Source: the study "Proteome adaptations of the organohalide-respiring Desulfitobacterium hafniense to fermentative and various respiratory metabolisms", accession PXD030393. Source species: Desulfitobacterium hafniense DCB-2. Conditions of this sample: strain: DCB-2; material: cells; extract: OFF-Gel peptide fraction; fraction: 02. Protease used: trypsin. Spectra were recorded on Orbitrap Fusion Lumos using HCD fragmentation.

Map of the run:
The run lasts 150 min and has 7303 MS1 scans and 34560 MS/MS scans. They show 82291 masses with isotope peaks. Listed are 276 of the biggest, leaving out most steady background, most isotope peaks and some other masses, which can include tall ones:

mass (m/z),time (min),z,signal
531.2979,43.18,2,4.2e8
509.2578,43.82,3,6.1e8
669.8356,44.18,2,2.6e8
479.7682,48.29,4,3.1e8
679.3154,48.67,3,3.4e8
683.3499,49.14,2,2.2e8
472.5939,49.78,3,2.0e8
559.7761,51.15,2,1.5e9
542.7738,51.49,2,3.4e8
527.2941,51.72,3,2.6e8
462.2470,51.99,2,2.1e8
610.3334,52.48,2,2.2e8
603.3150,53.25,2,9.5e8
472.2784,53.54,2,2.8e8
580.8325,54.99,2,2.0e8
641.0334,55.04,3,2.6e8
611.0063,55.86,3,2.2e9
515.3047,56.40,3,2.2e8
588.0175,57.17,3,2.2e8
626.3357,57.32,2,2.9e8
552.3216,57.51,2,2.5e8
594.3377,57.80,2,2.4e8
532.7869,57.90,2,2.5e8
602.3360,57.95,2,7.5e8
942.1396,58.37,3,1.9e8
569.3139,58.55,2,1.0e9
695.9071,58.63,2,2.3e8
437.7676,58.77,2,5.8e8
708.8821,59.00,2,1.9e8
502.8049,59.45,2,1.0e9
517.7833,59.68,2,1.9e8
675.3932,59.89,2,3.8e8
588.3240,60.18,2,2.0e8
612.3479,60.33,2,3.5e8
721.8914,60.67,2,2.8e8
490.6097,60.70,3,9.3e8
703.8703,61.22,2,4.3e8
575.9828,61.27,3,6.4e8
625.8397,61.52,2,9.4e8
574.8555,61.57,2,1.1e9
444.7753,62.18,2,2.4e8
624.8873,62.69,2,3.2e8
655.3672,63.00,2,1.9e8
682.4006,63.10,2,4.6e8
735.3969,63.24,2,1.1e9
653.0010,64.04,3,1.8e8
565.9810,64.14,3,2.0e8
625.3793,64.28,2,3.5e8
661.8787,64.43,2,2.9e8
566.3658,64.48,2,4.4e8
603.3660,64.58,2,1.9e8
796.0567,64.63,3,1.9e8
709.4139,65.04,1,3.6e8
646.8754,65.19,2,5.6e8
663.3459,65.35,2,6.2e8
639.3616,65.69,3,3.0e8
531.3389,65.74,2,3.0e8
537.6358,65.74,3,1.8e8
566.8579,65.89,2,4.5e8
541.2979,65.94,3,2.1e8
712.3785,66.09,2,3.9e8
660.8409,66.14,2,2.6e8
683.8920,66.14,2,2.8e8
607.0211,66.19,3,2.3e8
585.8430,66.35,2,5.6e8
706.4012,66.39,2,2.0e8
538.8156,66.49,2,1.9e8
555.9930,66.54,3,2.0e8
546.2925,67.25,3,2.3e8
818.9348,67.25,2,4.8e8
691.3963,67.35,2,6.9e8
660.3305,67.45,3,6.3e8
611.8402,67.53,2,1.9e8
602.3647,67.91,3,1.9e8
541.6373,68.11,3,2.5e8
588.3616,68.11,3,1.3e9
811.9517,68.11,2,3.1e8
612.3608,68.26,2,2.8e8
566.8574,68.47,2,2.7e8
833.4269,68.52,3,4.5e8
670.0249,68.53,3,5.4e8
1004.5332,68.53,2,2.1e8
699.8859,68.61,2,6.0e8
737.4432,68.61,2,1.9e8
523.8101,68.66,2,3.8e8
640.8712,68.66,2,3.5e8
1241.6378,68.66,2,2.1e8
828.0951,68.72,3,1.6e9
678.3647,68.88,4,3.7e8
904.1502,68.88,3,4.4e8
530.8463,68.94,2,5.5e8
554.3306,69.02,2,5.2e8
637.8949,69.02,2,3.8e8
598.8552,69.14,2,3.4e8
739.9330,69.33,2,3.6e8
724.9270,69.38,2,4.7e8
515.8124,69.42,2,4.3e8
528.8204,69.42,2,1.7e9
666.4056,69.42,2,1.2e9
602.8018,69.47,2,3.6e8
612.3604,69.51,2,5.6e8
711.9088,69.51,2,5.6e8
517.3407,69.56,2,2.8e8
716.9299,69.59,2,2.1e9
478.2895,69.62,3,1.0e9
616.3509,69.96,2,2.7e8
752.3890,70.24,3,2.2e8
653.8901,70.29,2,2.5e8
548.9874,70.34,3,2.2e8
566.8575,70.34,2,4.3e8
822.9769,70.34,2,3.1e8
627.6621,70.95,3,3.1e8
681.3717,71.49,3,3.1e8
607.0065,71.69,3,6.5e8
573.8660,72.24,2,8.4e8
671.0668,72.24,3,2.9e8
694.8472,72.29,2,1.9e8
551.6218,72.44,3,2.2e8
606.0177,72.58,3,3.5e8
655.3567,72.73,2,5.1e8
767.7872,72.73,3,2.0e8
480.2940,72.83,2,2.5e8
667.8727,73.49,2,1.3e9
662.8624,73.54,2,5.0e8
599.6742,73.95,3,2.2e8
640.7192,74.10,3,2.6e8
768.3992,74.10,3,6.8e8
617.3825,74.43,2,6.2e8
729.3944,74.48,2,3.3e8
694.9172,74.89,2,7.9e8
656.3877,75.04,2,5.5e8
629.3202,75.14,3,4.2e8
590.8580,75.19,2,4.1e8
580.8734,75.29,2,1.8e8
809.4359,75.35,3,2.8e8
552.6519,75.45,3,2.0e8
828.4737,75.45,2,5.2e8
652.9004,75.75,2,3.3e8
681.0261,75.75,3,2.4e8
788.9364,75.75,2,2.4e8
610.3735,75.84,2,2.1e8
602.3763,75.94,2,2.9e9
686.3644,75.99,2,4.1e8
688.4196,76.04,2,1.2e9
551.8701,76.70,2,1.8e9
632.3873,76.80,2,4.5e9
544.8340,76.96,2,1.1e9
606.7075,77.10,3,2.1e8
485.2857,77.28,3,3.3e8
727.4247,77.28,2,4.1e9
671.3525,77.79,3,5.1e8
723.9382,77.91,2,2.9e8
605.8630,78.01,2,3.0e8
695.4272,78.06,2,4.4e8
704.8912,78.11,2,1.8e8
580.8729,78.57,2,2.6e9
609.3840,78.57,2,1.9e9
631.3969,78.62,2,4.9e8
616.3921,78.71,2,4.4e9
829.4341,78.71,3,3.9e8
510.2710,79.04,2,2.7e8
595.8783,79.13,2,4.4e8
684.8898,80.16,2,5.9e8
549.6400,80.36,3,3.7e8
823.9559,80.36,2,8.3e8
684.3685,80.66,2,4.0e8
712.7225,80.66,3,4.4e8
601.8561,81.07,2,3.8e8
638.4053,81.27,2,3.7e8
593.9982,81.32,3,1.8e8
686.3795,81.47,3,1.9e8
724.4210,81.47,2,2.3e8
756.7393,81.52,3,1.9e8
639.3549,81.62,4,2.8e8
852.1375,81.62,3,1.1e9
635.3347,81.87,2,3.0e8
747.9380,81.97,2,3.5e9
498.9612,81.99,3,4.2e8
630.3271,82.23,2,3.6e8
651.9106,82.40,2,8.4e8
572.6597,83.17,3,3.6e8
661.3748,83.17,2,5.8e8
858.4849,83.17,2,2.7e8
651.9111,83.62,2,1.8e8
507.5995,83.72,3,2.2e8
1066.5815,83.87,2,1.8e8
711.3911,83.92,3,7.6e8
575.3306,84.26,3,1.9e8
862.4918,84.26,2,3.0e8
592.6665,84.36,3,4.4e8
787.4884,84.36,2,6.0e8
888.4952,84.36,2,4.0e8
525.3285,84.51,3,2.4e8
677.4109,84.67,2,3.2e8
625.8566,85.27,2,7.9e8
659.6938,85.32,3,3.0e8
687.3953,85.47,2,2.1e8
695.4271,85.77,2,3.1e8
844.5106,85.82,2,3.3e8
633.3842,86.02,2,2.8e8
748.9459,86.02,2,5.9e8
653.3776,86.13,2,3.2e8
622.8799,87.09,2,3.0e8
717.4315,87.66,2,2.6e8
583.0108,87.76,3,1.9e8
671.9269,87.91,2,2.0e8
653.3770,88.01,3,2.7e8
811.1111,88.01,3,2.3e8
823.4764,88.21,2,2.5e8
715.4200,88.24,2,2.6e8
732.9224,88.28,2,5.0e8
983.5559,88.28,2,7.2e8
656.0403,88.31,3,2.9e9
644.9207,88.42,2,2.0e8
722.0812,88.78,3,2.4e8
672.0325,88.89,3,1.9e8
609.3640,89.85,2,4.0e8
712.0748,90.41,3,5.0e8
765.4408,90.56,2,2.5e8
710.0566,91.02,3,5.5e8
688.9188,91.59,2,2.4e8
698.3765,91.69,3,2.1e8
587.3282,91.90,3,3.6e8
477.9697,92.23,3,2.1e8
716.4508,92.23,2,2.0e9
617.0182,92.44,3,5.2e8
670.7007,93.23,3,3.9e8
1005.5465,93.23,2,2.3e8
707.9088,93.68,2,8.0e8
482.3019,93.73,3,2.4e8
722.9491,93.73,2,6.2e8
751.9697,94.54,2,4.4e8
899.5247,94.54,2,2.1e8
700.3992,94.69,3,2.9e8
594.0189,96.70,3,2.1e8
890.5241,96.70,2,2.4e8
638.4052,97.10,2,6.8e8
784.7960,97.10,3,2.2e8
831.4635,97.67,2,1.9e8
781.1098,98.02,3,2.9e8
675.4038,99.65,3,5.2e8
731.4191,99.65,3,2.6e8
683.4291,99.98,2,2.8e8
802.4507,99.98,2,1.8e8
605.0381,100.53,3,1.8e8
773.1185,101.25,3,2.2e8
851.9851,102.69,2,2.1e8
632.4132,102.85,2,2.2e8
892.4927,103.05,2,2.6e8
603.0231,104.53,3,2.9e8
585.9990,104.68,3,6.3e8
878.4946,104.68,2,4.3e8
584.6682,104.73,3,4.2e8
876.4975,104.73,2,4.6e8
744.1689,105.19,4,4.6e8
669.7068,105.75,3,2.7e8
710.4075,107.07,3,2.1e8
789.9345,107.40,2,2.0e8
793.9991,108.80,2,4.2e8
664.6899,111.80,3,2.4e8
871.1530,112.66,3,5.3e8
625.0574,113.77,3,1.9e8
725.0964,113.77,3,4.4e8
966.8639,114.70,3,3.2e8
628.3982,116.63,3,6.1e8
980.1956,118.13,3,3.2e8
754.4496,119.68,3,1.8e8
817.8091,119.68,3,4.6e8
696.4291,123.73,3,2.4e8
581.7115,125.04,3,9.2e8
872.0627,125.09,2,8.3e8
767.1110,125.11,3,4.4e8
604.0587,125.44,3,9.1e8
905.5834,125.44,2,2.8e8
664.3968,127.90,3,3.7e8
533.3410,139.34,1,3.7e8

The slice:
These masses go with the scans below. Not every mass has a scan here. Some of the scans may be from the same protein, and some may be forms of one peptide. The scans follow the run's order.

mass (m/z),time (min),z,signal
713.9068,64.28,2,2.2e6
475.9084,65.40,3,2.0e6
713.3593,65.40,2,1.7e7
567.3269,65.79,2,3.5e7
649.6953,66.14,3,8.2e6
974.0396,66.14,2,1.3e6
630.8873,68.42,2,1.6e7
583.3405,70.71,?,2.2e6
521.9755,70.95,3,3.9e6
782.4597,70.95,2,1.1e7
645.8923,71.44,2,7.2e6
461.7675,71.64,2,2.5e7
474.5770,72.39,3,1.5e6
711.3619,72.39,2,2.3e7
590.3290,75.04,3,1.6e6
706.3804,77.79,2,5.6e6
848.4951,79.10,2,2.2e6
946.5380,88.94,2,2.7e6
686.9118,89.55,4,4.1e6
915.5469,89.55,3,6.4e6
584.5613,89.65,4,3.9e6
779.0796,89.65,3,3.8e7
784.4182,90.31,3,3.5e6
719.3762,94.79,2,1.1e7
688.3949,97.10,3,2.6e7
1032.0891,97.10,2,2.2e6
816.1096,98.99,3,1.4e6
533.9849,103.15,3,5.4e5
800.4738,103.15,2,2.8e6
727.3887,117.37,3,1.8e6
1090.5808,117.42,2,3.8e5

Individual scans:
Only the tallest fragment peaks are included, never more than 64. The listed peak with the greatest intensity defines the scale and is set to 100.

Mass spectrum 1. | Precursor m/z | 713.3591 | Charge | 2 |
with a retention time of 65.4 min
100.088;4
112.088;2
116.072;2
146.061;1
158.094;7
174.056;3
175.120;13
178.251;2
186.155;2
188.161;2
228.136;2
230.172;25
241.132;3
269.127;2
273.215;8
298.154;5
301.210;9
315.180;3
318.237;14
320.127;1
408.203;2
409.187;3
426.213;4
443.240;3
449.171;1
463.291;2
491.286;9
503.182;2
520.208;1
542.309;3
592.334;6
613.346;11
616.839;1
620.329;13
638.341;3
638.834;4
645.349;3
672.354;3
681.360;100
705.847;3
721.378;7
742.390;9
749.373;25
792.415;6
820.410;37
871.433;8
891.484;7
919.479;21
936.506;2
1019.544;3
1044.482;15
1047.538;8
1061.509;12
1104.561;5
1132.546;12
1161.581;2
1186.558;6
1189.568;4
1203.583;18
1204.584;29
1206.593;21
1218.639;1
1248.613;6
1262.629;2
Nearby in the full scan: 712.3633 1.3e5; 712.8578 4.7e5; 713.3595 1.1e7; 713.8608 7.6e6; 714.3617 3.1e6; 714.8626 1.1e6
Top hit: [TMT6plex]-AW[Trp->Kynurenin]EEAVQGM[Oxidation]R
Posterior probability: 90%
From: Radical SAM domain protein (Dhaf_3350, B8G2L8)
Peak labels: immonium R-NH3 = 112.088, y1-NH3+ = 158.094, y1+ = 175.120, tag ion = 230.172, a1+ = 273.215, b1+ = 301.210, y3-CH4SO+ = 315.180, y4-CH4SO+ = 443.240, int(W[Trp->Kynurenin]EE) = 449.171, a2+ = 463.291, b2+ = 491.286, int(W[Trp->Kynurenin]EEA) = 520.208, y5-CH4SO+ = 542.309, a3+ = 592.334, y6-CH4SO+ = 613.346, b3+ = 620.329, p-CH4SO++ = 681.360, a4+ = 721.378, y7-CH4SO+ = 742.390, b4+ = 749.373, a5+ = 792.415, b5+ = 820.410, y8-CH4SO+ = 871.433, a6+ = 891.484, b6+ = 919.479, a7+ = 1019.544, b7+ = 1047.538, y9-CH4SO+ = 1061.509, b8+ = 1104.561

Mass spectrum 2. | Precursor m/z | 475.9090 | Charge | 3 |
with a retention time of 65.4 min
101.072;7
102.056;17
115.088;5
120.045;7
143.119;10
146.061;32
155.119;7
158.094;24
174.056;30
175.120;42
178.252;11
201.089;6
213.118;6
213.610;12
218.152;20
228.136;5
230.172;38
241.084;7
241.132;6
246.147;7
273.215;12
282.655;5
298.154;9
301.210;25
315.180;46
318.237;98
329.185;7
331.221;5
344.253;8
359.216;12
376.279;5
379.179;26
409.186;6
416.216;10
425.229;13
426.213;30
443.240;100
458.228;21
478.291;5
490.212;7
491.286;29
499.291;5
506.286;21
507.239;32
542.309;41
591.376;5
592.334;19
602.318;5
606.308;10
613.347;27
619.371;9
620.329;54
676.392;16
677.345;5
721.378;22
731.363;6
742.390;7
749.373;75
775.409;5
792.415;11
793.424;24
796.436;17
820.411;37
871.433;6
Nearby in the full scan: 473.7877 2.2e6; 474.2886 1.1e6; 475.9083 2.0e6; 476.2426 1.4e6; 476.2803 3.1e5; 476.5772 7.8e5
The same neutral mass as scan 1, at another charge and at about the same time. The peaks in common include scan 1's b1+, b2+, b3+, b4+, b5+ and y1+.
Top hit: [TMT6plex]-AW[Trp->Kynurenin]EEAVQGM[Oxidation]R
Posterior probability: 90%
From: Radical SAM domain protein (Dhaf_3350, B8G2L8)
Peak labels: immonium Q = 101.072, immonium E = 102.056, y1-NH3+ = 158.094, y1+ = 175.120, tag ion = 230.172, a1+ = 273.215, b1+ = 301.210, y3-CH4SO+ = 315.180, y3+ = 379.179, y4-CH4SO+ = 443.240, y4-NH3+ = 490.212, b2+ = 491.286, y4+ = 507.239, y5-CH4SO+ = 542.309, a3+ = 592.334, b3-H2O+ = 602.318, y5+ = 606.308, y6-CH4SO+ = 613.347, b3+ = 620.329, y6+ = 677.345, a4+ = 721.378, b4-H2O+ = 731.363, y7-CH4SO+ = 742.390, b4+ = 749.373, a5+ = 792.415, b5+ = 820.411, y8-CH4SO+ = 871.433

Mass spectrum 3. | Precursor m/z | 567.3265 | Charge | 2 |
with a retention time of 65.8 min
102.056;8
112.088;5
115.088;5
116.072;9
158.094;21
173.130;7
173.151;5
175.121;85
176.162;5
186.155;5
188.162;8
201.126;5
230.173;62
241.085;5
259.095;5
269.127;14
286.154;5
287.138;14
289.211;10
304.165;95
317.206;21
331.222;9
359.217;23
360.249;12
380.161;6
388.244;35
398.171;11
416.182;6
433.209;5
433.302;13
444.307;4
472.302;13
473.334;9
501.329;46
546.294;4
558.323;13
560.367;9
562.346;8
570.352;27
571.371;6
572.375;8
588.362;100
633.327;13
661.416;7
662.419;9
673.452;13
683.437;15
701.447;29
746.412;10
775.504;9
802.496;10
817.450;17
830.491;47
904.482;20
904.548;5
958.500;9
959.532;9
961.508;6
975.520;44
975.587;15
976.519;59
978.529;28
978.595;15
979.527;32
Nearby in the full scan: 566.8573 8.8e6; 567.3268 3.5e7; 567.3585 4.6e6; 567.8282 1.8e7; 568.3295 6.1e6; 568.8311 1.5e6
Top hit: [TMT6plex]-SALSIEER
Posterior probability: 99%
From: Pantothenate synthetase (panC, B8FZE0)
Peak labels: immonium E = 102.056, immonium R-NH3 = 112.088, y1-NH3+ = 158.094, int(LS-CO) = 173.130, y1+ = 175.121, int(LS) = 201.126, tag ion = 230.173, int(EE-H2O) = 241.085, int(EE) = 259.095, y2-H2O+ = 286.154, y2-NH3+ = 287.138, a1+ = 289.211, y2+ = 304.165, b1+ = 317.206, a2+ = 360.249, b2+ = 388.244, y3-NH3+ = 416.182, y3+ = 433.209, a3+ = 473.334, b3+ = 501.329, y4+ = 546.294, p-H2O++ = 558.323, a4+ = 560.367, b4-H2O+ = 570.352, b4+ = 588.362, y5+ = 633.327, a5+ = 673.452, b5-H2O+ = 683.437, b5+ = 701.447, y6+ = 746.412, a6+ = 802.496, y7+ = 817.450, b6+ = 830.491, b7+ = 959.532

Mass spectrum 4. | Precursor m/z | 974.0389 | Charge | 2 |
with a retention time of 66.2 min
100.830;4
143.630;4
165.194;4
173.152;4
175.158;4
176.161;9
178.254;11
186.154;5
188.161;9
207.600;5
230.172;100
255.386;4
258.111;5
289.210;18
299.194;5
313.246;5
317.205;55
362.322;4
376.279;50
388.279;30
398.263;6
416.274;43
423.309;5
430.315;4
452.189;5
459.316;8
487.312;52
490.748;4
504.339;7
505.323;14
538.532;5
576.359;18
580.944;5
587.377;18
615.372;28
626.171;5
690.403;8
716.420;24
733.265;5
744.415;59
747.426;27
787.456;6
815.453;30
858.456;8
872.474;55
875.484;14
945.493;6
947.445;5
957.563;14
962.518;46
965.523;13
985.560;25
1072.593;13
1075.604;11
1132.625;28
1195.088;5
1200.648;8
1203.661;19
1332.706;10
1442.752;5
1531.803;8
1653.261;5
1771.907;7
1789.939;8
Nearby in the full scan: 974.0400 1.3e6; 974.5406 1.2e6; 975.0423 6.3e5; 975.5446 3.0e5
Top hit: [TMT6plex]-SVAQEAGISQGNAEK[TMT6plex]
Posterior probability: 99%
From: Methyl-accepting chemotaxis sensory transducer (Dhaf_4075, B8FT68)
Peak labels: tag ion = 230.172, int(QE) = 258.111, a1+ = 289.210, b1+ = 317.205, y1+ = 376.279, a2+ = 388.279, b2-H2O+ = 398.263, b2+ = 416.274, a3+ = 459.316, b3+ = 487.312, y2+ = 505.323, y3+ = 576.359, a4+ = 587.377, b4+ = 615.372, y4+ = 690.403, a5+ = 716.420, b5+ = 744.415, y5+ = 747.426, a6+ = 787.456, b6+ = 815.453, y6-NH3+ = 858.456, b7+ = 872.474, y6+ = 875.484, y7-NH3+ = 945.493, a8+ = 957.563, y7+ = 962.518, p-NH3++ = 965.523, b8+ = 985.560, b9+ = 1072.593, y8+ = 1075.604, y9+ = 1132.625, b10+ = 1200.648, y10+ = 1203.661, y11+ = 1332.706, b13+ = 1442.752, y13+ = 1531.803

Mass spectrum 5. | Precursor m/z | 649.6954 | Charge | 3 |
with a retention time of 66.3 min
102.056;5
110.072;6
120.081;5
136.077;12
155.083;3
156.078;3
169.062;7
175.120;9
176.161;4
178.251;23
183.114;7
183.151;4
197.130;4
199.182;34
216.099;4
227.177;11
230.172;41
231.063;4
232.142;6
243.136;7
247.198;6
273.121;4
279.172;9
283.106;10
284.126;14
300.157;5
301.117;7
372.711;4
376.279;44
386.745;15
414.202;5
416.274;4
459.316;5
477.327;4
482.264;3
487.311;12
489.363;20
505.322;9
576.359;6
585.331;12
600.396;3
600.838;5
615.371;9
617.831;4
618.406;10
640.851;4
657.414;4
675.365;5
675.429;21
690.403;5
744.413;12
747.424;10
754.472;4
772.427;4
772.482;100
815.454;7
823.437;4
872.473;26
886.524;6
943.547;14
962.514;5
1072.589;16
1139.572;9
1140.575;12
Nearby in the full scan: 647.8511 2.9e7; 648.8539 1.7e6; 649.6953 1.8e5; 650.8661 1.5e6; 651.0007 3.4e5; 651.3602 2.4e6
The same neutral mass as scan 4, in a different charge state and at about the same time. Recurring here: scan 4's b7+, b9+, y1+, y2+, y3+, y4+, y5+ and y7+.
Top hit: [TMT6plex]-SVAQEAGISQGNAEK[TMT6plex]
Posterior probability: 99%
From: Methyl-accepting chemotaxis sensory transducer (Dhaf_4075, B8FT68)
Peak labels: immonium E = 102.056, tag ion = 230.172, int(SQG) = 273.121, y1+ = 376.279, b2+ = 416.274, a3+ = 459.316, b3+ = 487.311, y2+ = 505.322, y3+ = 576.359, b4+ = 615.371, y4+ = 690.403, b5+ = 744.413, y5+ = 747.424, b6+ = 815.454, b7+ = 872.473, y7+ = 962.514, b9+ = 1072.589

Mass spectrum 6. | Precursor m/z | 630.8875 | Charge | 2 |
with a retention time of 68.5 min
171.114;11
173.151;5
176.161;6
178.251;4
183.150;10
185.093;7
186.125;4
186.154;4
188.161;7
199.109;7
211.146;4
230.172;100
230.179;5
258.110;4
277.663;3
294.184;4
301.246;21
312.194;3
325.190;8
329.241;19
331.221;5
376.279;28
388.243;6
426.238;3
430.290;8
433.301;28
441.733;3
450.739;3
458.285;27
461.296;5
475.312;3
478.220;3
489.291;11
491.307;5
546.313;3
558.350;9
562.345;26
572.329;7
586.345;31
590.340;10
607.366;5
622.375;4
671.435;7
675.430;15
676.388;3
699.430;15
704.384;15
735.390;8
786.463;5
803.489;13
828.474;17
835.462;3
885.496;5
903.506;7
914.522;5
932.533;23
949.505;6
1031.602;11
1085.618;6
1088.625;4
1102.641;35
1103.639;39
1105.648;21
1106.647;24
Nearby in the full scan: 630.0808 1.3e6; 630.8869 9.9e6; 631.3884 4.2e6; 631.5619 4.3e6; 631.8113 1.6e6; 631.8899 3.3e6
Top hit: [TMT6plex]-VEQIEGK[TMT6plex]
Posterior probability: 99%
From: Pantothenate synthetase (panC, B8FZE0)
Peak labels: tag ion = 230.172, a1+ = 301.246, b1+ = 329.241, y1+ = 376.279, a2+ = 430.290, y2+ = 433.301, b2+ = 458.285, a3+ = 558.350, y3+ = 562.345, b3+ = 586.345, p-NH3++ = 622.375, a4+ = 671.435, y4+ = 675.430, b4+ = 699.430, y5-NH3+ = 786.463, y5+ = 803.489, b5+ = 828.474, b6+ = 885.496, y6-H2O+ = 914.522, y6+ = 932.533

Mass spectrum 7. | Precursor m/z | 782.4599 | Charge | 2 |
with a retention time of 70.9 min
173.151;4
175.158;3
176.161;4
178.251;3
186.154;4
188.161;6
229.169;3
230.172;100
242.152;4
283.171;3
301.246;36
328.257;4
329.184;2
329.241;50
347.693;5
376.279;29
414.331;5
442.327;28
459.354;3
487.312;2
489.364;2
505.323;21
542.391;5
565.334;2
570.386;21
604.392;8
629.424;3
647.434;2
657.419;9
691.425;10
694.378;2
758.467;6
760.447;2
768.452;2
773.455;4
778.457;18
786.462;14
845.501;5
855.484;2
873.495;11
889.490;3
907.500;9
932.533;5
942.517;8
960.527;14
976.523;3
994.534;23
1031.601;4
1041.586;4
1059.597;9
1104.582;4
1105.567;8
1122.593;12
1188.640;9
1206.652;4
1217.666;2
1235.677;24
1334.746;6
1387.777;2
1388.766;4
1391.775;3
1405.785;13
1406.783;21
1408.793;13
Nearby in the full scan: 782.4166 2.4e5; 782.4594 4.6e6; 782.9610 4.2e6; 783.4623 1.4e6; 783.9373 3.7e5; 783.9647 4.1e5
Top hit: [TMT6plex]-VLQSESSVEK[TMT6plex]
Posterior probability: 99%
From: Uncharacterized protein (Dhaf_2923, B8FYM3)
Peak labels: tag ion = 230.172, int(LQ) = 242.152, a1+ = 301.246, int(LQS) = 329.184, b1+ = 329.241, y1+ = 376.279, a2+ = 414.331, b2+ = 442.327, y2-H2O+ = 487.312, y2+ = 505.323, a3+ = 542.391, b3+ = 570.386, y3+ = 604.392, a4+ = 629.424, b4+ = 657.419, y4+ = 691.425, a5+ = 758.467, y5-H2O+ = 760.447, b5-H2O+ = 768.452, p-H2O++ = 773.455, y5+ = 778.457, b5+ = 786.462, a6+ = 845.501, b6-H2O+ = 855.484, b6+ = 873.495, y6-H2O+ = 889.490, y6+ = 907.500, a7+ = 932.533, b7-H2O+ = 942.517, b7+ = 960.527, y7-H2O+ = 976.523, y7+ = 994.534, a8+ = 1031.601, b8-H2O+ = 1041.586, b8+ = 1059.597, y8-H2O+ = 1104.582, y8-NH3+ = 1105.567, y8+ = 1122.593, b9+ = 1188.640, y9-H2O+ = 1217.666, y9+ = 1235.677

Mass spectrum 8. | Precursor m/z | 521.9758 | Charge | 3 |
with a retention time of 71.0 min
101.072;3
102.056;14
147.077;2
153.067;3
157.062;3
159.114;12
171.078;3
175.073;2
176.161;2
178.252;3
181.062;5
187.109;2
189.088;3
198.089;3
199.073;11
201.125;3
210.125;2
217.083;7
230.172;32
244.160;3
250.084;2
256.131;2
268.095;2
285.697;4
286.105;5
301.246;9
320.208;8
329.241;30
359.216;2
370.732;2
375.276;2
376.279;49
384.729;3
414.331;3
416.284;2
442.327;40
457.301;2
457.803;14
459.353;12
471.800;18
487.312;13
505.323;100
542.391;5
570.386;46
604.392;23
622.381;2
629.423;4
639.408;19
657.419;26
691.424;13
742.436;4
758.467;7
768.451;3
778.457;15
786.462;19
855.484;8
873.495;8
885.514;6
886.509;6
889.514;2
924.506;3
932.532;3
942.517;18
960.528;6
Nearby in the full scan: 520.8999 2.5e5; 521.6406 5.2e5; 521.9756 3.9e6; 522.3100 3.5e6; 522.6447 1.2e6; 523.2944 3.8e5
Same neutral mass as scan 7, at another charge and at about the same time. Shared peaks include scan 7's b5+, b6+, b7+, y1+, y2+, y3+, y4+ and y5+.
Top hit: [TMT6plex]-VLQSESSVEK[TMT6plex]
Posterior probability: 99%
From: Uncharacterized protein (Dhaf_2923, B8FYM3)
Peak labels: immonium Q = 101.072, immonium E = 102.056, int(SS-CO) = 147.077, int(SS-H2O) = 157.062, int(SV-CO) = 159.114, int(SS) = 175.073, int(SV) = 187.109, int(SE-CO) = 189.088, int(SE-H2O) = 199.073, int(SE) = 217.083, tag ion = 230.172, y2-H2O++ = 244.160, a1+ = 301.246, b1+ = 329.241, y1+ = 376.279, a2+ = 414.331, b2+ = 442.327, y2-H2O+ = 487.312, y2+ = 505.323, a3+ = 542.391, b3+ = 570.386, y3+ = 604.392, a4+ = 629.423, b4-H2O+ = 639.408, b4+ = 657.419, y4+ = 691.424, a5+ = 758.467, b5-H2O+ = 768.451, y5+ = 778.457, b5+ = 786.462, b6-H2O+ = 855.484, b6+ = 873.495, a7+ = 932.532, b7-H2O+ = 942.517, b7+ = 960.528

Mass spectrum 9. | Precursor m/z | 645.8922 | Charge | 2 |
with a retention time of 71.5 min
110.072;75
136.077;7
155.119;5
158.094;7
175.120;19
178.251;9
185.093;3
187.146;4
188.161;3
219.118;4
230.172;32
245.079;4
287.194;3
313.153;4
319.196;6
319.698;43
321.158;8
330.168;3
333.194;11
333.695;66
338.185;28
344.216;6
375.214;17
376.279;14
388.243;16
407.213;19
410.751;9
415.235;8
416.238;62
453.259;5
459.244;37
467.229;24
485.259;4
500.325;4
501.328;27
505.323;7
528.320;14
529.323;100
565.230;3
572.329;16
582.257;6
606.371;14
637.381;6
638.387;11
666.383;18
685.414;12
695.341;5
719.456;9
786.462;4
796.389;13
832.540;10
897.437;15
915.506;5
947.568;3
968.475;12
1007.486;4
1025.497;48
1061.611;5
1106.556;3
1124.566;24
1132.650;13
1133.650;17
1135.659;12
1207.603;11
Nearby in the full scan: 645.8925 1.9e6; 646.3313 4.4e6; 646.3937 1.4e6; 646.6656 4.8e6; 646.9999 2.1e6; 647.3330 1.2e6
Top hit: [TMT6plex]-NDIITEK[TMT6plex]
Posterior probability: 90%
From: Uncharacterized protein (Dhaf_2923, B8FYM3)
Peak labels: tag ion = 230.172, b1+ = 344.216, y1+ = 376.279, b2+ = 459.244, y2+ = 505.323, b3+ = 572.329, y3+ = 606.371, p-NH3++ = 637.381, b4+ = 685.414, y4+ = 719.456, b5+ = 786.462, y5+ = 832.540, b6+ = 915.506, y6+ = 947.568

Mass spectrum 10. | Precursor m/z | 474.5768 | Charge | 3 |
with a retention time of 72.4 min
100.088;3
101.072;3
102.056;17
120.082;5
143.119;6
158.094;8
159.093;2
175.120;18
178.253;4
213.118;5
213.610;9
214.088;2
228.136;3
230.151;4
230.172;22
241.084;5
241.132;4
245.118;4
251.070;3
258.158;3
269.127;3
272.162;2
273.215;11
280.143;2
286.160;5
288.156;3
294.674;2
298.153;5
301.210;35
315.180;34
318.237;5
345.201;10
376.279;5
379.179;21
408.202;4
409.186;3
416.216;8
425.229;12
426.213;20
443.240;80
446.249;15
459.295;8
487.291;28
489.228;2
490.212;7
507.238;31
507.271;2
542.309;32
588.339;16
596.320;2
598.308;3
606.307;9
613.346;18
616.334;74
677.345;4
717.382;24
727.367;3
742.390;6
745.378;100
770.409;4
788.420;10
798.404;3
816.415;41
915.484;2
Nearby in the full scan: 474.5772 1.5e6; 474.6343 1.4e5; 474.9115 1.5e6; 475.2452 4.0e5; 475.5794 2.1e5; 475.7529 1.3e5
Compared with scan 1, the neutral mass is about 4.00 Da lighter. The peaks in common include scan 1's b1+ and y1+. Shifted by that mass: that scan's b2+ to 487.291, b3+ to 616.334, b4+ to 745.378, b5+ to 816.415, b6+ to 915.484.
Top hit: [TMT6plex]-AWEEAVQGM[Oxidation]R
Posterior probability: 99%
From: Radical SAM domain protein (Dhaf_3350, B8G2L8)
Peak labels: immonium Q = 101.072, immonium E = 102.056, y1-NH3+ = 158.094, immonium W = 159.093, y1+ = 175.120, int(VQ) = 228.136, tag ion = 230.172, y2-CH4SO+ = 258.158, a1+ = 273.215, b1+ = 301.210, y3-CH4SO+ = 315.180, y3+ = 379.179, y4-CH4SO+ = 443.240, a2+ = 459.295, b2+ = 487.291, y4-H2O+ = 489.228, y4-NH3+ = 490.212, y4+ = 507.238, y5-CH4SO+ = 542.309, a3+ = 588.339, y5+ = 606.307, y6-CH4SO+ = 613.346, b3+ = 616.334, y6+ = 677.345, a4+ = 717.382, b4-H2O+ = 727.367, y7-CH4SO+ = 742.390, b4+ = 745.378, a5+ = 788.420, b5-H2O+ = 798.404, b5+ = 816.415, b6+ = 915.484

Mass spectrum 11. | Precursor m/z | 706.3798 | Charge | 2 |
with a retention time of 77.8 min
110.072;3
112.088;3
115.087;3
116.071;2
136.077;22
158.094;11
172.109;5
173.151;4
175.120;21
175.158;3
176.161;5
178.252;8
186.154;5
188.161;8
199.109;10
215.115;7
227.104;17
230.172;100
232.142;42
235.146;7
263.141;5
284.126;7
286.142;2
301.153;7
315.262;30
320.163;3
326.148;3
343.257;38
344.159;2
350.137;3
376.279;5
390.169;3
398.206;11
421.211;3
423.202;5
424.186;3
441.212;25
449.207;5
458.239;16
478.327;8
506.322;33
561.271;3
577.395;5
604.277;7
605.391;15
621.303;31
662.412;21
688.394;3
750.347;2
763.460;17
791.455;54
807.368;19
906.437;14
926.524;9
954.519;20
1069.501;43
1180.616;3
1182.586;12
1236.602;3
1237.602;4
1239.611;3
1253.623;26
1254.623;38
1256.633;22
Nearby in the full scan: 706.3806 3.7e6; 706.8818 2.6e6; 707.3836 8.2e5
Top hit: [TMT6plex]-IYVGEYPEGR
Posterior probability: 99%
From: Uncharacterized protein (Dhaf_2923, B8FYM3)
Peak labels: immonium R-NH3 = 112.088, immonium Y = 136.077, y1-NH3+ = 158.094, y1+ = 175.120, int(PE-CO) = 199.109, y2-NH3+ = 215.115, int(PE) = 227.104, tag ion = 230.172, y2+ = 232.142, int(YV-CO) = 235.146, int(YV) = 263.141, int(PEG) = 284.126, int(VGE) = 286.142, a1+ = 315.262, int(YVG) = 320.163, b1+ = 343.257, y3-NH3+ = 344.159, int(GEY) = 350.137, int(EYP) = 390.169, y4-NH3+ = 441.212, int(YVGE) = 449.207, y4+ = 458.239, a2+ = 478.327, b2+ = 506.322, a3+ = 577.395, y5-NH3+ = 604.277, b3+ = 605.391, y5+ = 621.303, b4+ = 662.412, y6+ = 750.347, a5+ = 763.460, b5+ = 791.455, y7+ = 807.368, y8+ = 906.437, a6+ = 926.524, b6+ = 954.519, y9+ = 1069.501, b8+ = 1180.616

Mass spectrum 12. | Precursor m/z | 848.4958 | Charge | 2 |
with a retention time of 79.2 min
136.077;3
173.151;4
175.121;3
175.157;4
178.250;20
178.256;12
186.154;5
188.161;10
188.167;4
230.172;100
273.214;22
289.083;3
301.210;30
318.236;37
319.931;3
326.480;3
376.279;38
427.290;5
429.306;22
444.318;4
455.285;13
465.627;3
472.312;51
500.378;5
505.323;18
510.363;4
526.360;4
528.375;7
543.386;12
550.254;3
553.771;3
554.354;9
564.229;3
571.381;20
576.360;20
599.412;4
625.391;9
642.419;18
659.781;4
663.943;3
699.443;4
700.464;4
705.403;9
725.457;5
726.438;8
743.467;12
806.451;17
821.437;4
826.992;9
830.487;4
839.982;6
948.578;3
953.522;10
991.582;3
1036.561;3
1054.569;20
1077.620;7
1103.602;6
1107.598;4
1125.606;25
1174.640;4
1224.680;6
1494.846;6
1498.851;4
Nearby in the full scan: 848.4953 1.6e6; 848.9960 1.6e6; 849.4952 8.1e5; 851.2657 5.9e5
Top hit: no confident match

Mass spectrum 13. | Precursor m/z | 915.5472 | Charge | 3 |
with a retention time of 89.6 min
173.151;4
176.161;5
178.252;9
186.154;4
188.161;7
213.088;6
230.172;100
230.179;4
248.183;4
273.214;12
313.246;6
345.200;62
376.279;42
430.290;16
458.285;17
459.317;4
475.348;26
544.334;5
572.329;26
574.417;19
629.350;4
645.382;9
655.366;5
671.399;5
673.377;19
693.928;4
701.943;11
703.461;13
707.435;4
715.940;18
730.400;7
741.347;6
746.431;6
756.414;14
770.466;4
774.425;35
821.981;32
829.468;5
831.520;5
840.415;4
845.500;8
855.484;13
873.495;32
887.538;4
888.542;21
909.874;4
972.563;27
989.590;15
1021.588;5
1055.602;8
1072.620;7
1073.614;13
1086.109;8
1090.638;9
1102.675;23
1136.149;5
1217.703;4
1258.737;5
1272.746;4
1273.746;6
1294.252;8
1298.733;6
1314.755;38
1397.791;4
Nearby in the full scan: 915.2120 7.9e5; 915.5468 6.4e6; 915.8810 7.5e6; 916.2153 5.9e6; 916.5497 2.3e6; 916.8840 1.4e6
Top hit: [TMT6plex]-DINTTVVTK[TMT6plex]PDLTGQEVVK[TMT6plex]
Posterior probability: 99%
From: Uncharacterized protein (Dhaf_2923, B8FYM3)
Peak labels: int(PD) = 213.088, tag ion = 230.172, b1+ = 345.200, y1+ = 376.279, a2+ = 430.290, b2+ = 458.285, int(TK[TMT6plex]) = 459.317, y2+ = 475.348, a3+ = 544.334, b3+ = 572.329, y3+ = 574.417, a4+ = 645.382, b4-H2O+ = 655.366, int(TK[TMT6plex]PD) = 671.399, b4+ = 673.377, y4+ = 703.461, b9++ = 715.940, a5+ = 746.431, b5-H2O+ = 756.414, b5+ = 774.425, b11++ = 821.981, y5+ = 831.520, a6+ = 845.500, b6-H2O+ = 855.484, b6+ = 873.495, y6+ = 888.542, p-NH3+++ = 909.874, b7+ = 972.563, y7+ = 989.590, b15++ = 1021.588, b8-H2O+ = 1055.602, b8+ = 1073.614, b16++ = 1086.109, y8+ = 1102.675, y9+ = 1217.703, y10+ = 1314.755

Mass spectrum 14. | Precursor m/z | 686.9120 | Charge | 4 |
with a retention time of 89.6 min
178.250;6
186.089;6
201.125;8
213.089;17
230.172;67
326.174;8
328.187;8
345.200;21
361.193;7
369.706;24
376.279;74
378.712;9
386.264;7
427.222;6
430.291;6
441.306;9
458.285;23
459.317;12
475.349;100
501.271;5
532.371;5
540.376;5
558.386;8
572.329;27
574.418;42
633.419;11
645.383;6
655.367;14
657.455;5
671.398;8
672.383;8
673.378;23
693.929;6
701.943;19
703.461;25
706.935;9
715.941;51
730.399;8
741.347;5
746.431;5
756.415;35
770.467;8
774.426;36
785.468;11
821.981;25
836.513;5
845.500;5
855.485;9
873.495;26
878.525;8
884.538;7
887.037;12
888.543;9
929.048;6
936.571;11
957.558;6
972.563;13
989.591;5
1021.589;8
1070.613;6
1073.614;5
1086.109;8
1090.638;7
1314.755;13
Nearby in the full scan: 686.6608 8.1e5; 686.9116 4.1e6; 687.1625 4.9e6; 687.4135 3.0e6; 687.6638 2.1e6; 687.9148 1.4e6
The same neutral mass as scan 13, in a different charge state and at about the same time. The peaks in common include that scan's b16++, y1+, y2+, y3+, y4+, y6+, y7+ and y10+.
Top hit: [TMT6plex]-DINTTVVTK[TMT6plex]PDLTGQEVVK[TMT6plex]
Posterior probability: 99%
From: Uncharacterized protein (Dhaf_2923, B8FYM3)
Peak labels: int(GQ) = 186.089, int(TV) = 201.125, int(PD) = 213.089, tag ion = 230.172, int(PDL) = 326.174, int(EVV) = 328.187, b1+ = 345.200, y1+ = 376.279, int(PDLT) = 427.222, a2+ = 430.291, int(TK[TMT6plex]-H2O) = 441.306, b2+ = 458.285, int(TK[TMT6plex]) = 459.317, y2+ = 475.349, int(VTK[TMT6plex]-H2O) = 540.376, int(VTK[TMT6plex]) = 558.386, b3+ = 572.329, y3+ = 574.418, a4+ = 645.383, b4-H2O+ = 655.367, int(VVTK[TMT6plex]) = 657.455, int(TK[TMT6plex]PD) = 671.398, b4+ = 673.378, y4+ = 703.461, b9-H2O++ = 706.935, b9++ = 715.941, a5+ = 746.431, b5-H2O+ = 756.415, b5+ = 774.426, b11++ = 821.981, y11++ = 836.513, a6+ = 845.500, b6-H2O+ = 855.485, b6+ = 873.495, b12++ = 878.525, y12++ = 887.037, y6+ = 888.543, b13++ = 929.048, y13++ = 936.571, b14++ = 957.558, b7+ = 972.563, y7+ = 989.591, b15++ = 1021.589, b8+ = 1073.614, b16++ = 1086.109, y10+ = 1314.755

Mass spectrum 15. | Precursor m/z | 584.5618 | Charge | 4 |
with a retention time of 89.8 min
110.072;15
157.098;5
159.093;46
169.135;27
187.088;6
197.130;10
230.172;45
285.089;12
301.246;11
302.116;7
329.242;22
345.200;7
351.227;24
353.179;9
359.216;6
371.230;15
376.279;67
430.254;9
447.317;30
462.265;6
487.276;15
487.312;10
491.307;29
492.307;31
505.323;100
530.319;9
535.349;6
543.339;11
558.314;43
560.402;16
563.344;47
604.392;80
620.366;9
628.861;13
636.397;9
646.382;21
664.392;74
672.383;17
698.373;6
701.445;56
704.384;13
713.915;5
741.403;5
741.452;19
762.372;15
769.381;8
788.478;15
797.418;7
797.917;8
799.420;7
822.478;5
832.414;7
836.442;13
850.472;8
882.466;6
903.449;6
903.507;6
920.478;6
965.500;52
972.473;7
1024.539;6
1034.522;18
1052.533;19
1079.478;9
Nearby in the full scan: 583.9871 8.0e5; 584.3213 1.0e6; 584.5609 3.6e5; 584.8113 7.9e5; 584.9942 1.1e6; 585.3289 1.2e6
Top hit: [TMT6plex]-EAGAM[Oxidation]GM[Oxidation]GISLDSLHIDK[TMT6plex]
Posterior probability: 99%
From: Radical SAM domain protein (Dhaf_3350, B8G2L8)
Peak labels: immonium H = 110.072, tag ion = 230.172, b1+ = 359.216, y4++ = 371.230, y1+ = 376.279, b2+ = 430.254, b3+ = 487.276, y2+ = 491.307, a4+ = 530.319, b4+ = 558.314, y3+ = 604.392, y9++ = 628.861, b6-CH4SO+ = 698.373, y11++ = 713.915, y4+ = 741.452, b6+ = 762.372

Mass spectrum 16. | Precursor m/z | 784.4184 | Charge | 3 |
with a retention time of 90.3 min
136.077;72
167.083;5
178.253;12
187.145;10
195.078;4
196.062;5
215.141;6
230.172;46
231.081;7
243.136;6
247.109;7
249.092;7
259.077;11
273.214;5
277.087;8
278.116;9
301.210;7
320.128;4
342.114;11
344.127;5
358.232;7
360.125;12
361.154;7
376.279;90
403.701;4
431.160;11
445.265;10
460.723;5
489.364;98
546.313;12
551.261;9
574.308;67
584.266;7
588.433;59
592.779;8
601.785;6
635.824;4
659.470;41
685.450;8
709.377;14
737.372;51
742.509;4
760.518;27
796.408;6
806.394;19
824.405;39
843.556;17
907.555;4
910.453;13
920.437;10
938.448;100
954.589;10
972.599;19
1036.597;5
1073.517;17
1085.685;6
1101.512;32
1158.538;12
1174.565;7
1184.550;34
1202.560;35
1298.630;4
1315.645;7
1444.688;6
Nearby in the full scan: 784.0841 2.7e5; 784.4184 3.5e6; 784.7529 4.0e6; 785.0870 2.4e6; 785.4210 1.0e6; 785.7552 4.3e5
Top hit: [TMT6plex]-AGSEYSNYTIEM[Oxidation]TAVLK[TMT6plex]
Posterior probability: 99%
From: Uncharacterized protein (Dhaf_2923, B8FYM3)
Peak labels: immonium Y = 136.077, int(TI-CO) = 187.145, int(TI) = 215.141, tag ion = 230.172, int(M[Oxidation]T-H2O) = 231.081, int(IE) = 243.136, int(M[Oxidation]T) = 249.092, int(EM[Oxidation]-H2O) = 259.077, a1+ = 273.214, int(EM[Oxidation]) = 277.087, int(NY) = 278.116, b1+ = 301.210, int(M[Oxidation]TA) = 320.128, b2+ = 358.232, y1+ = 376.279, b3+ = 445.265, y2+ = 489.364, a4+ = 546.313, b4+ = 574.308, y3+ = 588.433, y4+ = 659.470, a5+ = 709.377, b5+ = 737.372, y5-H2O+ = 742.509, y5+ = 760.518, a6+ = 796.408, b6-H2O+ = 806.394, b6+ = 824.405, y6-CH4SO+ = 843.556, y6+ = 907.555, a7+ = 910.453, b7-H2O+ = 920.437, b7+ = 938.448, y7-CH4SO+ = 972.599, y7+ = 1036.597, a8+ = 1073.517, y8-CH4SO+ = 1085.685, b8+ = 1101.512, a9+ = 1174.565, b9-H2O+ = 1184.550, b9+ = 1202.560, b10-NH3+ = 1298.630, b10+ = 1315.645, b11+ = 1444.688

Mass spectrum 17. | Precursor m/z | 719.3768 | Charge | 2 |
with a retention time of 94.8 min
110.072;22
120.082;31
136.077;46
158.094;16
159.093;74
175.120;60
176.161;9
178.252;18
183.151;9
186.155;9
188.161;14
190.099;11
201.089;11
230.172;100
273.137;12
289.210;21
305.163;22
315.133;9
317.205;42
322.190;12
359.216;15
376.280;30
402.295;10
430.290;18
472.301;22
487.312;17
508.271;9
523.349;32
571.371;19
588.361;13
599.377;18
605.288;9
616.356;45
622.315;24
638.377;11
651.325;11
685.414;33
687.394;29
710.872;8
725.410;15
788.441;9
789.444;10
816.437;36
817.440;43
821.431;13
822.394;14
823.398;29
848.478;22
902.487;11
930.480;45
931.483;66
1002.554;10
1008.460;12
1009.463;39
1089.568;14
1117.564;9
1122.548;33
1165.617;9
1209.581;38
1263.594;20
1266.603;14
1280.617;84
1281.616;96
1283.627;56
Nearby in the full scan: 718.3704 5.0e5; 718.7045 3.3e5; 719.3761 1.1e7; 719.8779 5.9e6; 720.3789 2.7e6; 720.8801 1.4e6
Top hit: [TMT6plex]-SLGEAENWFR
Posterior probability: 99%
From: Pantothenate synthetase (panC, B8FZE0)
Peak labels: immonium F = 120.082, y1-NH3+ = 158.094, immonium W = 159.093, y1+ = 175.120, tag ion = 230.172, a1+ = 289.210, y2-NH3+ = 305.163, int(AEN) = 315.133, b1+ = 317.205, y2+ = 322.190, a2+ = 402.295, b2+ = 430.290, b3+ = 487.312, y3+ = 508.271, a4+ = 588.361, y4-NH3+ = 605.288, b4+ = 616.356, y4+ = 622.315, b5+ = 687.394, a6+ = 788.441, b6+ = 816.437, y6+ = 822.394, a7+ = 902.487, b7+ = 930.480, y8+ = 1008.460

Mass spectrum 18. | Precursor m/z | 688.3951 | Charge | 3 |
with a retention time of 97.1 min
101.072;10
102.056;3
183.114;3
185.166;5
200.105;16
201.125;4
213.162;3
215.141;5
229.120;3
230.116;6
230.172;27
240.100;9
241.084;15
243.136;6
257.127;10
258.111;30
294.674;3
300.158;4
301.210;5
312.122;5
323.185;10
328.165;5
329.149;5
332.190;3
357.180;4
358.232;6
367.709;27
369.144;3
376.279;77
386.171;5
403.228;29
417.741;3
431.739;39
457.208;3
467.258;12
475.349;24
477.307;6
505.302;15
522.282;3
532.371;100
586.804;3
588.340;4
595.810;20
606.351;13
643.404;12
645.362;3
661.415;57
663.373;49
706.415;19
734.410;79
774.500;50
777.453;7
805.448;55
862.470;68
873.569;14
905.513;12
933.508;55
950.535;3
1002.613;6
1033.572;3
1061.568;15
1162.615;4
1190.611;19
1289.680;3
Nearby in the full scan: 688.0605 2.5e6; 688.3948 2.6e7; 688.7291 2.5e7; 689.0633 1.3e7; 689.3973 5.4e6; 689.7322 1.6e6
Top hit: [TMT6plex]-AGFTGAAGAQEVLEGVK[TMT6plex]
Posterior probability: 99%
From: Hydrogenase (NiFe) small subunit HydA (Dhaf_3271, B8G2D9)
Peak labels: immonium Q = 101.072, immonium E = 102.056, int(VL-CO) = 185.166, int(AQ) = 200.105, int(EV-CO) = 201.125, int(VL) = 213.162, int(LE-CO) = 215.141, int(EV) = 229.120, int(TGA) = 230.116, tag ion = 230.172, int(QE-H2O) = 240.100, int(LE) = 243.136, int(GAQ) = 257.127, int(QE) = 258.111, int(LEG) = 300.158, b1+ = 301.210, int(AGAQ) = 328.165, int(AQE) = 329.149, int(QEV) = 357.180, b2+ = 358.232, y1+ = 376.279, int(GAQE) = 386.171, y2+ = 475.349, a3+ = 477.307, b3+ = 505.302, y3+ = 532.371, b4-H2O+ = 588.340, b4+ = 606.351, y4-H2O+ = 643.404, b5-H2O+ = 645.362, y4+ = 661.415, b5+ = 663.373, a6+ = 706.415, b6+ = 734.410, y5+ = 774.500, a7+ = 777.453, b7+ = 805.448, b8+ = 862.470, y6+ = 873.569, a9+ = 905.513, b9+ = 933.508, y7+ = 1002.613, a10+ = 1033.572, b10+ = 1061.568, a11+ = 1162.615, b11+ = 1190.611, b12+ = 1289.680

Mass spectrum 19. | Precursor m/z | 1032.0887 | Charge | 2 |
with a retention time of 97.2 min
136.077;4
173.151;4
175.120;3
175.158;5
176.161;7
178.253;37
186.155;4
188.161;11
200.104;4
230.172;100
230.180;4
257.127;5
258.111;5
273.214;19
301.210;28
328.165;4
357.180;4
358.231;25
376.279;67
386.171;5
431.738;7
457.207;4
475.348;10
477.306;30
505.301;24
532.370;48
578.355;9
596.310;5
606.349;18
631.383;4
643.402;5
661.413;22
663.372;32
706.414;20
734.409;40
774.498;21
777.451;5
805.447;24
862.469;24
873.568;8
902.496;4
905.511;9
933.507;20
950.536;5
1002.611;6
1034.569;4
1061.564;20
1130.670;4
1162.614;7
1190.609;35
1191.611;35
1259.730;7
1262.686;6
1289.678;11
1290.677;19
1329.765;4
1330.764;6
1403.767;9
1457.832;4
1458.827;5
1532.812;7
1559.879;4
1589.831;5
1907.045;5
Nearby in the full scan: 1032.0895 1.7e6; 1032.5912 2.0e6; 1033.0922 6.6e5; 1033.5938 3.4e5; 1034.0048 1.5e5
Same neutral mass as scan 18, at another charge and at about the same time. Recurring here: scan 18's b12+, y1+, y2+, y3+, y4+, y5+, y6+ and y7+.
Top hit: [TMT6plex]-AGFTGAAGAQEVLEGVK[TMT6plex]
Posterior probability: 99%
From: Hydrogenase (NiFe) small subunit HydA (Dhaf_3271, B8G2D9)
Peak labels: int(AQ) = 200.104, tag ion = 230.172, int(GAQ) = 257.127, int(QE) = 258.111, a1+ = 273.214, b1+ = 301.210, int(AGAQ) = 328.165, int(QEV) = 357.180, b2+ = 358.231, y1+ = 376.279, int(GAQE) = 386.171, y2+ = 475.348, a3+ = 477.306, b3+ = 505.301, y3+ = 532.370, a4+ = 578.355, b4+ = 606.349, y4-H2O+ = 643.402, y4+ = 661.413, b5+ = 663.372, a6+ = 706.414, b6+ = 734.409, y5+ = 774.498, a7+ = 777.451, b7+ = 805.447, b8+ = 862.469, y6+ = 873.568, a9+ = 905.511, b9+ = 933.507, y7+ = 1002.611, b10+ = 1061.564, y8+ = 1130.670, a11+ = 1162.614, b11+ = 1190.609, b11+ M+1 = 1191.611, b12+ = 1289.678, y11+ = 1329.765, y13+ = 1457.832, y13+ M+1 = 1458.827

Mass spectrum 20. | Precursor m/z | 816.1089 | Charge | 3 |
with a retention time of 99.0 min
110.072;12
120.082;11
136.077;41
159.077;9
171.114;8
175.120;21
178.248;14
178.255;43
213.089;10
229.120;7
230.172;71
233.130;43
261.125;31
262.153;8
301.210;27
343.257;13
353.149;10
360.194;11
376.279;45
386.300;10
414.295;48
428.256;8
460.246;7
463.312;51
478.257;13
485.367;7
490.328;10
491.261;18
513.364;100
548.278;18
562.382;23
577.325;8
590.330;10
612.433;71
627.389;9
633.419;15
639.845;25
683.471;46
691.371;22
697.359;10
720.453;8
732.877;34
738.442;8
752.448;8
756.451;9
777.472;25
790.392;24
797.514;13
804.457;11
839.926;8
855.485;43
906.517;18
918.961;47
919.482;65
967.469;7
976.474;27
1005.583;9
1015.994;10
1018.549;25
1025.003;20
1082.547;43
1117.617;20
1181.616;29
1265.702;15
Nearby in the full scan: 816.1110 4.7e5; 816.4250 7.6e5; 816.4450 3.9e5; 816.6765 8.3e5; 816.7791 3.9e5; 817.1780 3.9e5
Top hit: [TMT6plex]-TM[Oxidation]VNIDYVPYVEGSAVSK[TMT6plex]
Posterior probability: 99%
From: Macrolide export ATP-binding/permease protein MacB (Dhaf_1552, B8FP77)
Peak labels: immonium Y = 136.077, tag ion = 230.172, int(YVP) = 360.194, y1+ = 376.279, b2-H2O+ = 460.246, y2+ = 463.312, b2+ = 478.257, y3+ = 562.382, b3+ = 577.325, y4+ = 633.419, b4+ = 691.371, y5+ = 720.453, y6+ = 777.472, b5+ = 804.457, b6-CH4SO+ = 855.485, y7+ = 906.517, b6+ = 919.482, y8+ = 1005.583, b7-CH4SO+ = 1018.549, b7+ = 1082.547, b8-CH4SO+ = 1117.617, b8+ = 1181.616, y10+ = 1265.702

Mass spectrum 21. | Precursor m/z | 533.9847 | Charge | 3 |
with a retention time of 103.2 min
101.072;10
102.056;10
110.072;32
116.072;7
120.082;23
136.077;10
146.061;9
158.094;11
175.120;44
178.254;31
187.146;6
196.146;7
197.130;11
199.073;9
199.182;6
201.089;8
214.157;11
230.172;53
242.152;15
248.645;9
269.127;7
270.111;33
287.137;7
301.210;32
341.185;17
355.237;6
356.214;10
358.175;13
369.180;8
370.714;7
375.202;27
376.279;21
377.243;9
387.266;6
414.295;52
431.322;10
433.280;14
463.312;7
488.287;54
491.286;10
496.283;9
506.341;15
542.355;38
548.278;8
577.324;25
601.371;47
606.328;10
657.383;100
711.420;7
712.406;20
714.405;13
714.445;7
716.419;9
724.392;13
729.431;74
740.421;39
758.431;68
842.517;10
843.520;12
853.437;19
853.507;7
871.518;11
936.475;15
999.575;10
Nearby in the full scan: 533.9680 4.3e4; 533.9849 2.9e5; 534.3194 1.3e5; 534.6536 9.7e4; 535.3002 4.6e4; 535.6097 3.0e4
Top hit: [TMT6plex]-ALQDTIQIIAER
Posterior probability: 99%
From: Methyl-accepting chemotaxis sensory transducer (Dhaf_4075, B8FT68)
Peak labels: immonium Q = 101.072, immonium E = 102.056, y1-NH3+ = 158.094, y1+ = 175.120, int(AE) = 201.089, int(LQ-CO) = 214.157, tag ion = 230.172, int(LQ) = 242.152, y2-NH3+ = 287.137, b1+ = 301.210, int(IQI) = 355.237, y6-H2O++ = 356.214, y3-NH3+ = 358.175, y3+ = 375.202, b2+ = 414.295, y4+ = 488.287, b3+ = 542.355, y5+ = 601.371, b4+ = 657.383, y6-H2O+ = 711.420, y6-NH3+ = 712.406, y6+ = 729.431, b5-H2O+ = 740.421, b5+ = 758.431, y7+ = 842.517, a6+ = 843.520, b6-H2O+ = 853.507, b6+ = 871.518, b7+ = 999.575

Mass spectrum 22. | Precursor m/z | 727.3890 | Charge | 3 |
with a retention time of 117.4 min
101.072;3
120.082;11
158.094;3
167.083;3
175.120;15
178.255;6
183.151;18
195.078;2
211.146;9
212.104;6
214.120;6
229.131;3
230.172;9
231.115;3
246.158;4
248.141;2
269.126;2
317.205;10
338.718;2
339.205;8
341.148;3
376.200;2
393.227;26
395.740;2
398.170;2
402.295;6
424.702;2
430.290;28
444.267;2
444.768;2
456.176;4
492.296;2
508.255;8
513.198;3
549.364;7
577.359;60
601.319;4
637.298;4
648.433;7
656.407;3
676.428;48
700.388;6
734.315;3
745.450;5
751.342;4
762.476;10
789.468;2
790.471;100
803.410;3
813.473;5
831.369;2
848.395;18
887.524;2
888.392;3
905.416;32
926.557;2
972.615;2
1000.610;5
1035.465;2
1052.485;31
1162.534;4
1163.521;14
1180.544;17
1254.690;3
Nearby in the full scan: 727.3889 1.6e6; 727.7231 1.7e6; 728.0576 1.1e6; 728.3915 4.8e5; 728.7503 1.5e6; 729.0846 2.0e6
Top hit: [TMT6plex]-SIFVNPLQFGPNEDFAR
Posterior probability: 99%
From: Pantothenate synthetase (panC, B8FZE0)
Peak labels: immonium Q = 101.072, immonium F = 120.082, y1-NH3+ = 158.094, y1+ = 175.120, int(PL-CO) = 183.151, int(PL) = 211.146, int(NP) = 212.104, int(VN) = 214.120, y2-NH3+ = 229.131, tag ion = 230.172, y2+ = 246.158, int(GPN) = 269.126, b1+ = 317.205, int(PLQ) = 339.205, int(PNE) = 341.148, y3-NH3+ = 376.200, y3+ = 393.227, int(GPNE) = 398.170, a2+ = 402.295, y7++ = 424.702, b2+ = 430.290, int(PNED) = 456.176, y4+ = 508.255, a3+ = 549.364, b3+ = 577.359, y5+ = 637.298, a4+ = 648.433, b4+ = 676.428, y6-NH3+ = 734.315, y6+ = 751.342, a5+ = 762.476, b5+ = 790.471, y7-NH3+ = 831.369, y7+ = 848.395, b6+ = 887.524, y8-NH3+ = 888.392, y8+ = 905.416, a7+ = 972.615, b7+ = 1000.610, y9-NH3+ = 1035.465, y9+ = 1052.485, y10-H2O+ = 1162.534, y10-NH3+ = 1163.521, y10+ = 1180.544

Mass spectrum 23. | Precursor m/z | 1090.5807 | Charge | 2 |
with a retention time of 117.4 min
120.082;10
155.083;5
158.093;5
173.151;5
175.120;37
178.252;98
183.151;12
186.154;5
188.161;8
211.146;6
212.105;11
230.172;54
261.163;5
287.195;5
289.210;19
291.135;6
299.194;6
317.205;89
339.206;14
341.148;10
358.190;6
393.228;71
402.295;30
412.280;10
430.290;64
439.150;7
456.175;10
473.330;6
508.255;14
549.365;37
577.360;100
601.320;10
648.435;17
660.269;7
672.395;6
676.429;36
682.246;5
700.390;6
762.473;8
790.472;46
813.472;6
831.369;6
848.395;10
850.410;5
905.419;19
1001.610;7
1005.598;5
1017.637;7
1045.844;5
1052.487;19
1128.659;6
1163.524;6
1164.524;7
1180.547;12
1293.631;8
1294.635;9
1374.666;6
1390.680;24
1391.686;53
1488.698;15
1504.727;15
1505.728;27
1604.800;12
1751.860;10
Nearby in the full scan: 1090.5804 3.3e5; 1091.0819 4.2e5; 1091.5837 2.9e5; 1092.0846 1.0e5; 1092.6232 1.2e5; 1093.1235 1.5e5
The same neutral mass as scan 22, at another charge and at about the same time. Recurring here: scan 22's b5+, y1+, y3+, y4+, y7+, y8+, y9+ and y10+.
Top hit: [TMT6plex]-SIFVNPLQFGPNEDFAR
Posterior probability: 99%
From: Pantothenate synthetase (panC, B8FZE0)
Peak labels: immonium F = 120.082, int(GP) = 155.083, y1-NH3+ = 158.093, y1+ = 175.120, int(PL-CO) = 183.151, int(PL) = 211.146, int(NP) = 212.105, tag ion = 230.172, int(IF) = 261.163, a1+ = 289.210, b1+ = 317.205, int(PLQ) = 339.206, int(PNE) = 341.148, y3+ = 393.228, a2+ = 402.295, b2-H2O+ = 412.280, b2+ = 430.290, int(PNED) = 456.175, y4+ = 508.255, a3+ = 549.365, b3+ = 577.360, a4+ = 648.435, b4+ = 676.429, a5+ = 762.473, b5+ = 790.472, y7-NH3+ = 831.369, y7+ = 848.395, y8+ = 905.419, y9+ = 1052.487, y10-NH3+ = 1163.524, y10-NH3+ M+1 = 1164.524, y10+ = 1180.547, y11+ = 1293.631, y11+ M+1 = 1294.635, y12+ = 1390.680, y13+ = 1504.727, y13+ M+1 = 1505.728

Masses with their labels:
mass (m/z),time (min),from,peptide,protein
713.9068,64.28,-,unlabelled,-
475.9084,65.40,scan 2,[TMT6plex]-AW[Trp->Kynurenin]EEAVQGM[Oxidation]R,Radical SAM domain protein (B8G2L8)
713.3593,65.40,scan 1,[TMT6plex]-AW[Trp->Kynurenin]EEAVQGM[Oxidation]R,Radical SAM domain protein (B8G2L8)
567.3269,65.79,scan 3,[TMT6plex]-SALSIEER,panC
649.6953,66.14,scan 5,[TMT6plex]-SVAQEAGISQGNAEK[TMT6plex],Methyl-accepting chemotaxis sensory transducer (B8FT68)
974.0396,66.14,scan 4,[TMT6plex]-SVAQEAGISQGNAEK[TMT6plex],Methyl-accepting chemotaxis sensory transducer (B8FT68)
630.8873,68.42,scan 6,[TMT6plex]-VEQIEGK[TMT6plex],panC
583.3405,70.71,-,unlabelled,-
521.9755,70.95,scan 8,[TMT6plex]-VLQSESSVEK[TMT6plex],Uncharacterized protein (B8FYM3)
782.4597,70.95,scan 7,[TMT6plex]-VLQSESSVEK[TMT6plex],Uncharacterized protein (B8FYM3)
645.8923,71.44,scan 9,[TMT6plex]-NDIITEK[TMT6plex],Uncharacterized protein (B8FYM3)
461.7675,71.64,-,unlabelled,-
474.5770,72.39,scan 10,[TMT6plex]-AWEEAVQGM[Oxidation]R,Radical SAM domain protein (B8G2L8)
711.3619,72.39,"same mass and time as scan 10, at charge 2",[TMT6plex]-AWEEAVQGM[Oxidation]R,Radical SAM domain protein (B8G2L8)
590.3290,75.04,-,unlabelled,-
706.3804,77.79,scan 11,[TMT6plex]-IYVGEYPEGR,Uncharacterized protein (B8FYM3)
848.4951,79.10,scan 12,unlabelled,-
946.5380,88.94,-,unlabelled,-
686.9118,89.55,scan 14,[TMT6plex]-DINTTVVTK[TMT6plex]PDLTGQEVVK[TMT6plex],Uncharacterized protein (B8FYM3)
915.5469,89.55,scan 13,[TMT6plex]-DINTTVVTK[TMT6plex]PDLTGQEVVK[TMT6plex],Uncharacterized protein (B8FYM3)
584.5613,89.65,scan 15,[TMT6plex]-EAGAM[Oxidation]GM[Oxidation]GISLDSLHIDK[TMT6plex],Radical SAM domain protein (B8G2L8)
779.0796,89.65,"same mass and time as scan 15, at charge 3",[TMT6plex]-EAGAM[Oxidation]GM[Oxidation]GISLDSLHIDK[TMT6plex],Radical SAM domain protein (B8G2L8)
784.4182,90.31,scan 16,[TMT6plex]-AGSEYSNYTIEM[Oxidation]TAVLK[TMT6plex],Uncharacterized protein (B8FYM3)
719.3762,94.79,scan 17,[TMT6plex]-SLGEAENWFR,panC
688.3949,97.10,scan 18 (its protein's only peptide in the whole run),[TMT6plex]-AGFTGAAGAQEVLEGVK[TMT6plex],Hydrogenase (NiFe) small subunit HydA (B8G2D9) (rests on one peptide)
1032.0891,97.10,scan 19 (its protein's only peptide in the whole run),[TMT6plex]-AGFTGAAGAQEVLEGVK[TMT6plex],Hydrogenase (NiFe) small subunit HydA (B8G2D9) (rests on one peptide)
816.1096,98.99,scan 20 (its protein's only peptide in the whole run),[TMT6plex]-TM[Oxidation]VNIDYVPYVEGSAVSK[TMT6plex],Macrolide export ATP-binding/permease protein MacB (B8FP77) (rests on one peptide)
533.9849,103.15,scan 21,[TMT6plex]-ALQDTIQIIAER,Methyl-accepting chemotaxis sensory transducer (B8FT68)
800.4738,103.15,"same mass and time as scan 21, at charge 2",[TMT6plex]-ALQDTIQIIAER,Methyl-accepting chemotaxis sensory transducer (B8FT68)
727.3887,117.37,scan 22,[TMT6plex]-SIFVNPLQFGPNEDFAR,panC
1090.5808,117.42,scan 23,[TMT6plex]-SIFVNPLQFGPNEDFAR,panC

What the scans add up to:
- Scans 1, 2, 10 and 15: 2 peptides of Radical SAM domain protein (Dhaf_3350, B8G2L8). These scans cover residues 96-113 and 123-132 of its 332 residues.
- Scans 3, 6, 17, 22 and 23: 4 peptides of Pantothenate synthetase (panC, B8FZE0). These scans cover residues 54-70, 205-214, 219-226 and 253-259 of its 282 residues.
- Scans 4, 5 and 21: 2 peptides of Methyl-accepting chemotaxis sensory transducer (Dhaf_4075, B8FT68). These scans cover residues 181-192 and 195-209 of its 429 residues.
- Scans 7, 8, 9, 11, 13, 14 and 16: 5 peptides of Uncharacterized protein (Dhaf_2923, B8FYM3). These scans cover residues 48-64, 69-78, 121-130, 263-281 and 302-308 of its 415 residues.